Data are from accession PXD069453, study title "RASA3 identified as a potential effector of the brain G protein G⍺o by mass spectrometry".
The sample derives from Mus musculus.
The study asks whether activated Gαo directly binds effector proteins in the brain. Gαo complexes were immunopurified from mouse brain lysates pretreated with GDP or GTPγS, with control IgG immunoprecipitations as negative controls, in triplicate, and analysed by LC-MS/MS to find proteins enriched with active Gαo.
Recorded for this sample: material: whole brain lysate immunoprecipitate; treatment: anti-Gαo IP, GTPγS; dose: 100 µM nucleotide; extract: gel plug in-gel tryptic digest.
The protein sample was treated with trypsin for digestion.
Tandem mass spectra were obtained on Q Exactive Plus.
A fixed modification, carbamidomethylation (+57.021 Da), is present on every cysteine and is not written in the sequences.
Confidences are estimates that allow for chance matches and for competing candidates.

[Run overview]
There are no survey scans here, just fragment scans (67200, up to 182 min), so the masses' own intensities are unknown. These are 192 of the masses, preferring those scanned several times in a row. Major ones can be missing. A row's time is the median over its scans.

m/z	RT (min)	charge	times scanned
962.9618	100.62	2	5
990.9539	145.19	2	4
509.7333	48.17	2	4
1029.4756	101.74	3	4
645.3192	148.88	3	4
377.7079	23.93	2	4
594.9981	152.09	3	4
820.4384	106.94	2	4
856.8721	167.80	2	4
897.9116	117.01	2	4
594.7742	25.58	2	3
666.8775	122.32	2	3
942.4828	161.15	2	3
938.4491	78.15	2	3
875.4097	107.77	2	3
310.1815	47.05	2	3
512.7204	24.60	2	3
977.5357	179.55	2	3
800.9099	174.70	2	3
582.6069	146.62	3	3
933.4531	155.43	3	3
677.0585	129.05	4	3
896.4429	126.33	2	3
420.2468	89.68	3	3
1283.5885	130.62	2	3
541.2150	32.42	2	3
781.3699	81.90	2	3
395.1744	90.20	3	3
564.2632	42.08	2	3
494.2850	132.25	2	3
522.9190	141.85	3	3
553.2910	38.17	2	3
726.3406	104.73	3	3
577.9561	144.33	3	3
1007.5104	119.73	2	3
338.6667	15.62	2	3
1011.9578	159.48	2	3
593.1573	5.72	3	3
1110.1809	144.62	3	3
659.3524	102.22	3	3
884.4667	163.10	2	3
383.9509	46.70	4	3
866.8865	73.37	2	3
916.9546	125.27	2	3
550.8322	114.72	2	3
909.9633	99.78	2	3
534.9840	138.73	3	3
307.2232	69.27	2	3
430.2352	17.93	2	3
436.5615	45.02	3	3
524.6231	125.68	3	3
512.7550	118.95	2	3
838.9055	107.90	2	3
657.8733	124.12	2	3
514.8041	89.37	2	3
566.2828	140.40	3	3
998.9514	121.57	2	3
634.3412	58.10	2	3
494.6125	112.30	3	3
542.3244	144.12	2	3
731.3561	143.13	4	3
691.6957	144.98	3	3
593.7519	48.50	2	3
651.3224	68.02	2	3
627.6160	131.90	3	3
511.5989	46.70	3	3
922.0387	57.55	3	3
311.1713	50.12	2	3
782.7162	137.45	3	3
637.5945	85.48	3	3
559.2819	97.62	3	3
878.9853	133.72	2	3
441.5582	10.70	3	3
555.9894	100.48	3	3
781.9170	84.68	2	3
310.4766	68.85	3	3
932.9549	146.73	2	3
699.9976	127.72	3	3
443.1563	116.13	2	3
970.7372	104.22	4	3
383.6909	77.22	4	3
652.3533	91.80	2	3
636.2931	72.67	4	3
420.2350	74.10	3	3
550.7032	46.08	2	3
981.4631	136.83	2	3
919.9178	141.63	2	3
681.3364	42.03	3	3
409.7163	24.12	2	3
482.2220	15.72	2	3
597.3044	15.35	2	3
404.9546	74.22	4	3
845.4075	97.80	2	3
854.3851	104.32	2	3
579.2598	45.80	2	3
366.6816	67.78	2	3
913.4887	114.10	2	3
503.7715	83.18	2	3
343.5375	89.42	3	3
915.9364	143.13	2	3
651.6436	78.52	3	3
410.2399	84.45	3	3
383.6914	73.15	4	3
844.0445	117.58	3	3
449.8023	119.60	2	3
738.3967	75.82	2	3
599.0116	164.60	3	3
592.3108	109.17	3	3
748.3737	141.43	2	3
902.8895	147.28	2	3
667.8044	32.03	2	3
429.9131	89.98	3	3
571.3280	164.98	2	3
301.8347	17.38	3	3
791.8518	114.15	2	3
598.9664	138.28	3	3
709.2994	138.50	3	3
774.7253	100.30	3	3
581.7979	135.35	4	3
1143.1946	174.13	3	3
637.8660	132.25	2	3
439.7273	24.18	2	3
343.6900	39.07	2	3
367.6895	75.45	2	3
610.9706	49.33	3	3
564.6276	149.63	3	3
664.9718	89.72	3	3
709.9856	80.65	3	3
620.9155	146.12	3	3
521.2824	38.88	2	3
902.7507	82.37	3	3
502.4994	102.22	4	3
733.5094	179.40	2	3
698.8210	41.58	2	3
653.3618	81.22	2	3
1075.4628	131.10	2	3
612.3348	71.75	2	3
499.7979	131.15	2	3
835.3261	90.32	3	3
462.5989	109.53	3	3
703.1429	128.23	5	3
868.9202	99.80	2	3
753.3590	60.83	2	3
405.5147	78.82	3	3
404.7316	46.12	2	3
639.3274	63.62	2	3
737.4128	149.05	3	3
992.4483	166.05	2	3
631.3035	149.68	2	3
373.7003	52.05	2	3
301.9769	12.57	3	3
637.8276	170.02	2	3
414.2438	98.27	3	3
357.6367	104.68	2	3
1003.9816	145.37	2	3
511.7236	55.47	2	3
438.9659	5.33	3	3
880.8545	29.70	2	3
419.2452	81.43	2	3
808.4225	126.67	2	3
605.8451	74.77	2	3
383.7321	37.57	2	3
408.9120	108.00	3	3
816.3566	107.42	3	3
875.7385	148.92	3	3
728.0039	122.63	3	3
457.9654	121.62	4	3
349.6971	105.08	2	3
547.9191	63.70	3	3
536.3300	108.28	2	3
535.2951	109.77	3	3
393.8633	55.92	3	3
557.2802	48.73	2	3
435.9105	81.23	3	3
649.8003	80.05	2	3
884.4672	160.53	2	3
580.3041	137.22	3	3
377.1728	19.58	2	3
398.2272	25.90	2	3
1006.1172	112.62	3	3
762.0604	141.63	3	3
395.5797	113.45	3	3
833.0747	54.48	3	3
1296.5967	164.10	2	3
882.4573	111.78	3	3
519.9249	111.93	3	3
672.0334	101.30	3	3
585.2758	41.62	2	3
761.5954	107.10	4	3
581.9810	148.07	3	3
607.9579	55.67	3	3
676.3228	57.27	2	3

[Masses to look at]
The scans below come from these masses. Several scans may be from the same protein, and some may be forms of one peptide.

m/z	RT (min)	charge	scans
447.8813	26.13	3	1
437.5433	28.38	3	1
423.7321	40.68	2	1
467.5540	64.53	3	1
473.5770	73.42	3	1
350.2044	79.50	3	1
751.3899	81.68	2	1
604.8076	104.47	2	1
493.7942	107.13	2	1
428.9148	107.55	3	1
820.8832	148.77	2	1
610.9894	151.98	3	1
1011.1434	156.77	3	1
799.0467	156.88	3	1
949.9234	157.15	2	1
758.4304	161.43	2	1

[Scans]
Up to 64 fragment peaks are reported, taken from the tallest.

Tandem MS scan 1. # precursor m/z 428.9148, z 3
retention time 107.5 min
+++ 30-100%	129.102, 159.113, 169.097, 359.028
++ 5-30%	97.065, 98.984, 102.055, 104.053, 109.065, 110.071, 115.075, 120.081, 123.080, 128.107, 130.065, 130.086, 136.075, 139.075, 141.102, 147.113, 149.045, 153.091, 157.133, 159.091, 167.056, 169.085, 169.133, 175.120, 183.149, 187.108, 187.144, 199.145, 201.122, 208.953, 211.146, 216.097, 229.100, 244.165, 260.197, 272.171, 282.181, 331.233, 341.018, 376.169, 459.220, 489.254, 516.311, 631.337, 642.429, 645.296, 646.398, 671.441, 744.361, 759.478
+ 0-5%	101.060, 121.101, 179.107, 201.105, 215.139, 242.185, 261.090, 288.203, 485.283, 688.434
Match: TNDKWVIPALK 0.99
Protein: Ubiquitin carboxyl-terminal hydrolase 9X (Usp9x, P70398)
Peak annotations:
129.102,y1-H2O
130.086,y1-NH3
147.113,y1
159.091,imm(W)
216.097,b2
242.185,y2-H2O
260.197,y2
331.233,y3
459.220,b4
645.296,b5
744.361,b6

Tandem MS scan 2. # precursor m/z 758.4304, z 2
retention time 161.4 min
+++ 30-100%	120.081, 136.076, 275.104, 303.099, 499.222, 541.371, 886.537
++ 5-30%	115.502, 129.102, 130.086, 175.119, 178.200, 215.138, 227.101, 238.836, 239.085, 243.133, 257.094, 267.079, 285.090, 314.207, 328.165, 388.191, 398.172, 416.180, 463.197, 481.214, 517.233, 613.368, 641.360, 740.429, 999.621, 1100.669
Match: [+26.0157]-EM[+15.9949]LTLPTFPVVVK 0.40 / something unlisted 0.60
Protein: Synapsin-2 (Syn2, Q64332), if the peptide is right
Peak annotations:
120.081,imm(F)
129.102,y1-H2O
130.086,y1-NH3
215.138,internal LT
275.104,a2
285.090,b2-H2O
303.099,b2
388.191,a3
398.172,b3-H2O
416.180,b3
499.222,b4-H2O
517.233,b4
541.371,y5
641.360,internal PTFPVV
886.537,y8
999.621,y9
1100.669,y10

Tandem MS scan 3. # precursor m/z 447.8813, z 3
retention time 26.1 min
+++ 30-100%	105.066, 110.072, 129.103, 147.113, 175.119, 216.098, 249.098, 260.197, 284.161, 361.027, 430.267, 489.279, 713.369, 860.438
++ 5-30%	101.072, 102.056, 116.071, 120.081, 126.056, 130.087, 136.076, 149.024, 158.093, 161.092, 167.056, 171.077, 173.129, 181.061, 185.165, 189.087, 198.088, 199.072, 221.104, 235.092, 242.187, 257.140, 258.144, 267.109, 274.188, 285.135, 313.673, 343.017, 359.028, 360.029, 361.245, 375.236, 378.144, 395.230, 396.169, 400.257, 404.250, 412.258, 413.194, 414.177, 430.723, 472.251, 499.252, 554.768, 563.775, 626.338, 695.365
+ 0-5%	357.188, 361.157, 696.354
Match: SQEHFSHNTVR 0.99
Protein: Serine/threonine-protein phosphatase 2B catalytic subunit beta isoform (Ppp3cb, P48453)
Peak annotations:
101.072,imm(Q)
102.056,imm(E)
110.072,imm(H)
120.081,imm(F)
158.093,y1-NH3
175.119,y1
198.088,b2-H2O
199.072,b2-NH3
216.098,b2
274.188,y2
313.673,y5++
357.188,y6++
375.236,y3
396.169,internal EHF-H2O
414.177,internal EHF
430.723,y7++
472.251,y4-NH3
489.279,y4
499.252,y8++
554.768,y9-H2O++
563.775,y9++
626.338,y5
695.365,y6-H2O
713.369,y6
860.438,y7

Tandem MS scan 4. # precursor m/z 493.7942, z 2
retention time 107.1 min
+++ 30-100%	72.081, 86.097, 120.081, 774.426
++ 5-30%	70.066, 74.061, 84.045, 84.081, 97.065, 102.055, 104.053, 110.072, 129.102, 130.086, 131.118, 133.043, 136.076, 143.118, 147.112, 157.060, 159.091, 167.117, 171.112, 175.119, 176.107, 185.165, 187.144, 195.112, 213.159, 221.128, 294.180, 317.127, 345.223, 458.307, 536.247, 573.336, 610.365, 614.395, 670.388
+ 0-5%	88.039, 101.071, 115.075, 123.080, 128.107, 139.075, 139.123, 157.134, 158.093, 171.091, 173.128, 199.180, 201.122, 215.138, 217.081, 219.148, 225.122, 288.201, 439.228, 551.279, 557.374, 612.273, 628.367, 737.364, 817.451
Match: VLCGVLGLR 0.98
Protein: Adenylate cyclase type 1 (Adcy1, O88444) (or a close relative)
Peak annotations:
72.081,imm(V)
86.097,imm(L/I)
133.043,imm(C(cam))
158.093,y1-NH3
175.119,y1
185.165,a2
213.159,b2
288.201,y2
317.127,internal CGV
345.223,y3
458.307,y4
557.374,y5
614.395,y6
774.426,y7

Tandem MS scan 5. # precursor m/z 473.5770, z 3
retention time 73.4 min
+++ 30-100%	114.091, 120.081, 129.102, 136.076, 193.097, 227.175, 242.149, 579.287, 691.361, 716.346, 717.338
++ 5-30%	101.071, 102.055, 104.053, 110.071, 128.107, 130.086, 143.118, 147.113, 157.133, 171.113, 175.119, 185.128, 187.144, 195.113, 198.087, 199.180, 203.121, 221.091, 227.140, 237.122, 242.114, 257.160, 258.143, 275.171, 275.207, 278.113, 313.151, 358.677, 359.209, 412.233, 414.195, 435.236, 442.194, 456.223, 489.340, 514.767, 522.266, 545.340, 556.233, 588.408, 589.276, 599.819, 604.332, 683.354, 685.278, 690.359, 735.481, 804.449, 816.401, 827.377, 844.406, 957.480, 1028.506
Match: GYGIALQHGSPYR 0.99
Protein: Glutamate receptor ionotropic, delta-2 (Grid2, Q61625) (or a close relative)
Peak annotations:
101.071,imm(Q)
110.071,imm(H)
136.076,imm(Y)
175.119,y1
193.097,a2
221.091,b2
242.114,internal GSP
242.149,internal GIA
278.113,b3
358.677,y6++
414.195,y7-NH3++
435.236,y3
514.767,y9++
522.266,y4
579.287,y5
599.819,y11++
716.346,y6
827.377,y7-NH3
844.406,y7
957.480,y8

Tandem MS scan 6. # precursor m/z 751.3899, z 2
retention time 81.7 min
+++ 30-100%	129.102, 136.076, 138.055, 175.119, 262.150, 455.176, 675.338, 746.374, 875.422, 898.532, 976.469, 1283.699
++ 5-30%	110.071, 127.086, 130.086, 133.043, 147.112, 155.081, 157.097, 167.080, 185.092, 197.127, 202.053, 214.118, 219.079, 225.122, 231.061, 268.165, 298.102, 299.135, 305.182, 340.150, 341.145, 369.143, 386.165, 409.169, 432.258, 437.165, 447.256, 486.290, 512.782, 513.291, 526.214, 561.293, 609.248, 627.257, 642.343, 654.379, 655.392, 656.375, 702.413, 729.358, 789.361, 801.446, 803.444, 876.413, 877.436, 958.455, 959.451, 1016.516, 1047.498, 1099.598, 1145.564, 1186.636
Match: AM[+15.9949]PSNSPVAALAATGK 0.99
Protein: Vesicle-associated membrane protein-associated protein B (Vapb, Q9QY76)
Peak annotations:
129.102,y1-H2O
130.086,y1-NH3
147.112,y1
155.081,b2-CH4SO
219.079,b2
305.182,y3
447.256,y5
642.343,y14++
702.413,y8
898.532,y10
1099.598,y12
1186.636,y13
1283.699,y14

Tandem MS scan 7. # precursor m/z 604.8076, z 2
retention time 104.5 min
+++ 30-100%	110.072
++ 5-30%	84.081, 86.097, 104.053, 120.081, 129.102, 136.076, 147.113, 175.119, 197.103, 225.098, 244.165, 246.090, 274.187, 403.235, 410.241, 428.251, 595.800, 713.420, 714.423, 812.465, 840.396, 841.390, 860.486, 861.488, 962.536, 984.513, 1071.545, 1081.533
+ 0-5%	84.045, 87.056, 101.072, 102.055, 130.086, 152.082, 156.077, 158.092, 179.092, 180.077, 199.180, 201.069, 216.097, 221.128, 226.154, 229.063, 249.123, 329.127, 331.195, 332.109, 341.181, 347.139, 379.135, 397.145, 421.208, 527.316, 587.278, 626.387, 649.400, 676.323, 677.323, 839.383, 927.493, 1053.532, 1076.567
Match: HSGDYFTLLR 0.99
Protein: Ubiquitin carboxyl-terminal hydrolase 9X (Usp9x, P70398)
Peak annotations:
86.097,imm(L/I)
110.072,imm(H)
120.081,imm(F)
136.076,imm(Y)
158.092,y1-NH3
175.119,y1
197.103,a2
221.128,internal FT-CO
225.098,b2
249.123,internal FT
379.135,b4-H2O
397.145,b4
595.800,precursor-H2O++
649.400,y5
812.465,y6
927.493,y7
984.513,y8
1053.532,y9-H2O
1071.545,y9

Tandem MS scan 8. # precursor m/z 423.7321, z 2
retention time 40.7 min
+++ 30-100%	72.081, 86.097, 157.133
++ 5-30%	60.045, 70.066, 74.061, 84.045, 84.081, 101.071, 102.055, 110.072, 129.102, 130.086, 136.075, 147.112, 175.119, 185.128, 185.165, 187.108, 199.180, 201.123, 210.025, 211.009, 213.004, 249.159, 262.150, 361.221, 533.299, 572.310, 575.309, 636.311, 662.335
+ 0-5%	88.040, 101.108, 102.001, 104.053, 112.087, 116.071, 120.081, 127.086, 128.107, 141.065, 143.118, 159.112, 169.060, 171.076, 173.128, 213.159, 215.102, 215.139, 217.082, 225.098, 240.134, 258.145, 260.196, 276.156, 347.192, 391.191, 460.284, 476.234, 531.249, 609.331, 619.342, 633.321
Match: ALSVEAEK 0.99
Protein: RNA-binding protein Ro60 (RO60, O08848)
Peak annotations:
60.045,imm(S)
72.081,imm(V)
84.045,imm(E-H2O)
84.081,imm(K-NH3)
86.097,imm(L/I)
101.108,imm(K)
102.055,imm(E)
129.102,y1-H2O
130.086,y1-NH3
147.112,y1
157.133,a2
159.112,internal SV-CO
173.128,internal LS-CO
185.128,b2
187.108,internal SV
201.123,internal LS
258.145,y2-H2O
276.156,y2
347.192,y3
476.234,y4
575.309,y5
662.335,y6

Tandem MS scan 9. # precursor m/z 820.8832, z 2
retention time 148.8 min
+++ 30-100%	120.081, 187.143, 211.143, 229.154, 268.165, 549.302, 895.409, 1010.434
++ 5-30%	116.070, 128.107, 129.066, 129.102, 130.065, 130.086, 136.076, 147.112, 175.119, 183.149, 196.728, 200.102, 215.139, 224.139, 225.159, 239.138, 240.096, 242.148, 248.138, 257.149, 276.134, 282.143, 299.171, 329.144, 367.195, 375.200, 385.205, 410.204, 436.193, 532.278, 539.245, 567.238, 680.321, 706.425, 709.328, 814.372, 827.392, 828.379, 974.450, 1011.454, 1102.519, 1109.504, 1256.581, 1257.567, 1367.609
Match: [-17.0265]-QVAQEQFFLMCTR 0.99
Protein: Ubiquitin carboxyl-terminal hydrolase 9X (Usp9x, P70398)
Peak annotations:
120.081,imm(F)
175.119,y1
282.143,b3
410.204,b4
436.193,y3
539.245,b5
567.238,y4
680.321,y5
814.372,b7
827.392,y6
974.450,y7
1102.519,y8

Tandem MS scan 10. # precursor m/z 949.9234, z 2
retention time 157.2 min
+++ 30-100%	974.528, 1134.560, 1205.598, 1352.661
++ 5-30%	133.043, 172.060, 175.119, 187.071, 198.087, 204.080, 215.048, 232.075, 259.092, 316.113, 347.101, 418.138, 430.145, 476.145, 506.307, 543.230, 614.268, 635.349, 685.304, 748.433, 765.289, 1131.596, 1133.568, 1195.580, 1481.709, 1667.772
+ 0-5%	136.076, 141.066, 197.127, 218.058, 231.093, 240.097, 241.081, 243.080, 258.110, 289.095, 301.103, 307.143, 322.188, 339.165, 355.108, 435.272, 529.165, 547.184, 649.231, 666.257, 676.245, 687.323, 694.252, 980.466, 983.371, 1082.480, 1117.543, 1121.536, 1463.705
Match: ACGEEFACPELEALFR 0.99
Protein: Adenylate cyclase type 1 (Adcy1, O88444)
Peak annotations:
133.043,imm(C(cam))
175.119,y1
187.071,internal GE
204.080,a2
218.058,internal CG
232.075,b2
241.081,internal EE-H2O
259.092,internal EE
289.095,b3
316.113,internal GEE
322.188,y2
347.101,internal CGE
418.138,b4
435.272,y3
476.145,internal CGEE
506.307,y4
529.165,b5-H2O
547.184,b5
635.349,y5
666.257,a6
676.245,b6-H2O
694.252,b6
748.433,y6
765.289,b7
974.528,y8
1117.543,y9-NH3
1134.560,y9
1205.598,y10
1352.661,y11
1463.705,y12-H2O
1481.709,y12
1667.772,y14

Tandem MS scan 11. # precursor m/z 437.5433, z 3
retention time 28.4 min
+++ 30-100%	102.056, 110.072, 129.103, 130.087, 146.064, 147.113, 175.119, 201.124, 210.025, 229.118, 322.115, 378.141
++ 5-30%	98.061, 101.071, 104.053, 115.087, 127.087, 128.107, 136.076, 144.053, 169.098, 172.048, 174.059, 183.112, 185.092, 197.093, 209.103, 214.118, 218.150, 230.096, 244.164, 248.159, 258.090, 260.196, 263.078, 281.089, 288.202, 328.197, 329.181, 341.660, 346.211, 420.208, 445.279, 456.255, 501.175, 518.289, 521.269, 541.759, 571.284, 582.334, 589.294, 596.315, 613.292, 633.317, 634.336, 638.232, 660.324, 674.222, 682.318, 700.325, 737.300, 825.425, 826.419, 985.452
Match: VEPCNEHVQAK 0.99
Protein: Hydroxyacylglutathione hydrolase-like protein (Haghl, Q9DB32)
Peak annotations:
101.071,imm(Q)
102.056,imm(E)
110.072,imm(H)
129.103,y1-H2O
130.087,y1-NH3
147.113,y1
201.124,a2
218.150,y2
229.118,b2
328.197,y3-H2O
329.181,y3-NH3
346.211,y3
445.279,y4
501.175,internal EPCN
541.759,y9++
582.334,y5
638.232,internal PCNEH
737.300,internal PCNEHV
825.425,y7
985.452,y8

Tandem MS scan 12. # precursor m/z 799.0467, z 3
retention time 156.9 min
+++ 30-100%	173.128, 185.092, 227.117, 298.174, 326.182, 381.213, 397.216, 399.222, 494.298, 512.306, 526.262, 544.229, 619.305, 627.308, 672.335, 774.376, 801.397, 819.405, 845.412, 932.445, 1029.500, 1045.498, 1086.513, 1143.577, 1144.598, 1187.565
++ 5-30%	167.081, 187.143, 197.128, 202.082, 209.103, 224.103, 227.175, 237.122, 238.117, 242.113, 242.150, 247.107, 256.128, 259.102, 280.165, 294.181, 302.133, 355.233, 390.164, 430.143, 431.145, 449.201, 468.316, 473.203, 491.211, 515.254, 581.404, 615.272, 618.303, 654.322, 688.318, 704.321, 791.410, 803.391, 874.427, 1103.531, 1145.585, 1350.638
Match: SPLTICFPEYTGPSAFTEAVAH 0.99
Protein: Isoform Alpha-2 of Guanine nucleotide-binding protein G(o) subunit alpha (Gnao1, P18872-2)
Peak annotations:
167.081,b2-H2O
185.092,b2
209.103,y2-H2O
224.103,internal GPS-H2O
227.117,y2
238.117,internal TGP-H2O
242.113,internal GPS
242.150,internal AVA
256.128,internal TGP
280.165,b3-H2O
298.174,b3
302.133,internal TEA
326.182,y3
381.213,b4-H2O
390.164,internal PEY
397.216,y4
399.222,b4
449.201,internal AFTE
491.211,internal PEYT
494.298,b5-H2O
512.306,b5
515.254,y10++
526.262,y5
627.308,y6
654.322,b6-H2O
672.335,b6
774.376,y7
791.410,a7
801.397,b7-H2O
819.405,b7
845.412,y8
932.445,y9
1029.500,y10
1045.498,b9
1086.513,y11
1187.565,y12
1350.638,y13

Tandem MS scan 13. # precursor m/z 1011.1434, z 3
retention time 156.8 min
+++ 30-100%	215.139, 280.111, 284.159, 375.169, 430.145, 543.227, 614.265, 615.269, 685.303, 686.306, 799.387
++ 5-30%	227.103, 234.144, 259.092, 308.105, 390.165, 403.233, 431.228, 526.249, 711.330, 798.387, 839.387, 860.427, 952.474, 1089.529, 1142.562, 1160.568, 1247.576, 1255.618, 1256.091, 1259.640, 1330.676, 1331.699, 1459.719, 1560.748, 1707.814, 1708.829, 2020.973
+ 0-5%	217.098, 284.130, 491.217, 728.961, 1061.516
Match: TICFPEYTGPSAFTEAVAHIQGQYESK 0.99
Protein: Isoform Alpha-2 of Guanine nucleotide-binding protein G(o) subunit alpha (Gnao1, P18872-2)
Peak annotations:
215.139,b2
234.144,y2
375.169,b3
390.165,internal PEY
526.249,y4
711.330,y6
839.387,y7
952.474,y8
1089.529,y9
1142.562,y21++
1160.568,y10
1259.640,y11
1330.676,y12
1459.719,y13
1560.748,y14
1707.814,y15
1708.829,y15 M+1

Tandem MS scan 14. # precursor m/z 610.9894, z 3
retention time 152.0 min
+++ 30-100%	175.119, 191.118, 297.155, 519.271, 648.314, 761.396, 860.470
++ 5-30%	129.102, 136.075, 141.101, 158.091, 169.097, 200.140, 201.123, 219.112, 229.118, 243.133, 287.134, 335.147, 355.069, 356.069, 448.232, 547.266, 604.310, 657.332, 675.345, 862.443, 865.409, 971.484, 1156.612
Match: AFTGQVAPAQVLEALCR 0.99
Protein: Hydroxyacylglutathione hydrolase-like protein (Haghl, Q9DB32)
Peak annotations:
141.101,internal AP-CO
158.091,y1-NH3
169.097,internal AP
175.119,y1
191.118,a2
219.112,b2
243.133,internal LE
287.134,internal TGQ
297.155,internal PAQ
335.147,y2
448.232,y3
519.271,y4
604.310,b6
648.314,y5
657.332,b7-H2O
675.345,b7
761.396,y6
860.470,y7
971.484,b10
1156.612,y10

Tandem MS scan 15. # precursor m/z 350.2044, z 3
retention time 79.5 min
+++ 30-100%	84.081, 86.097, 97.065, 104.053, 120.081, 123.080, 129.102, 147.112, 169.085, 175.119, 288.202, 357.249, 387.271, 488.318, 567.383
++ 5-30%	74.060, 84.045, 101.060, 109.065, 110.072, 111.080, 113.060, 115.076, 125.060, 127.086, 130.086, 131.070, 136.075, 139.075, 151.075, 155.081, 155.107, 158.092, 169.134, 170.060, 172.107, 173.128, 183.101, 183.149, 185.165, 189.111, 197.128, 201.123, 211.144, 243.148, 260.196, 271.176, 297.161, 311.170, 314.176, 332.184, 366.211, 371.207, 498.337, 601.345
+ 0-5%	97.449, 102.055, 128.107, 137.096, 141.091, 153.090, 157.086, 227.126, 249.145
Match: FKGPMTVLR 0.75 / something unlisted 0.25
Protein: Gamma-aminobutyric acid receptor subunit alpha-1 (Gabra1, P62812), if the peptide is right
Peak annotations:
74.060,imm(T)
84.081,imm(K-NH3)
86.097,imm(L/I)
104.053,imm(M)
120.081,imm(F)
158.092,y1-NH3
175.119,y1
271.176,y2-NH3
288.202,y2
387.271,y3
488.318,y4
601.345,y5-H2O

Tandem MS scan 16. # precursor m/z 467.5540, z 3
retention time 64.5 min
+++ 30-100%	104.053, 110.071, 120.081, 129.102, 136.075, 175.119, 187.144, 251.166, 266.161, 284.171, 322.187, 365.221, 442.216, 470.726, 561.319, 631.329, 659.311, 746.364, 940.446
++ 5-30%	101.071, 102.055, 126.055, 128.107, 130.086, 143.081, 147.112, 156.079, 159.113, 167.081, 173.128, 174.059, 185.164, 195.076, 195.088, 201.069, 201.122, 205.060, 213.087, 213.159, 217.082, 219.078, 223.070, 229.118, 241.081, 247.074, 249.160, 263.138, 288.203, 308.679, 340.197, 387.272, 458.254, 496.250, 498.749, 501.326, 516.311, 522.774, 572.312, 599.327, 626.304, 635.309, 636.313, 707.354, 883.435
Match: MDTIGHDDEVIR 0.99
Protein: Ubiquitin carboxyl-terminal hydrolase 9X (Usp9x, P70398)
Peak annotations:
102.055,imm(E)
104.053,imm(M)
110.071,imm(H)
175.119,y1
219.078,a2
247.074,b2
288.203,y2
387.272,y3
442.216,y7++
470.726,y8++
516.311,y4
626.304,y11-H2O++
635.309,y11++
746.364,y6
883.435,y7
940.446,y8

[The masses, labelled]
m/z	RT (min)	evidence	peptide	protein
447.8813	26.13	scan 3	SQEHFSHNTVR	Ppp3cb
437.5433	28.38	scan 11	VEPCNEHVQAK	Haghl
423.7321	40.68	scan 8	ALSVEAEK	RO60
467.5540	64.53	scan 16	MDTIGHDDEVIR	Usp9x
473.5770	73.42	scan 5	GYGIALQHGSPYR	Grid2 (or a close relative)
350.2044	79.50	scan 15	FKGPMTVLR (uncertain)	Gabra1, if the peptide is right
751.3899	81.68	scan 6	AM[+15.9949]PSNSPVAALAATGK	Vapb
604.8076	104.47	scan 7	HSGDYFTLLR	Usp9x
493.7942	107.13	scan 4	VLCGVLGLR	Adcy1 (or a close relative)
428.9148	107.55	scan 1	TNDKWVIPALK	Usp9x
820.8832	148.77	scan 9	[-17.0265]-QVAQEQFFLMCTR	Usp9x
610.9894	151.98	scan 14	AFTGQVAPAQVLEALCR	Haghl
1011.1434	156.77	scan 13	TICFPEYTGPSAFTEAVAHIQGQYESK	Gnao1
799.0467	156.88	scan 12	SPLTICFPEYTGPSAFTEAVAH	Gnao1
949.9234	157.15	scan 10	ACGEEFACPELEALFR	Adcy1
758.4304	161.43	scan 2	[+26.0157]-EM[+15.9949]LTLPTFPVVVK (only a guess)	Syn2, if the peptide is right

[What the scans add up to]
- Scans 1, 7, 9 and 16: 4 peptides of Ubiquitin carboxyl-terminal hydrolase 9X (Usp9x, P70398). These scans cover residues 561-571, 1330-1342, 1371-1380 and 1956-1967 of its 2559 residues.
- Scans 4 and 10: 2 peptides of Adenylate cyclase type 1 (Adcy1, O88444). These scans cover residues 34-49 and 403-411 of its 1118 residues. 1 of the peptides could also come from a close relative.
- Scans 11 and 14: 2 peptides of Hydroxyacylglutathione hydrolase-like protein (Haghl, Q9DB32). These scans cover residues 186-196 and 234-250 of its 283 residues.
- Scans 12 and 13: 2 peptides of Isoform Alpha-2 of Guanine nucleotide-binding protein G(o) subunit alpha (Gnao1, P18872-2). These scans cover residues 282-311 of its 354 residues.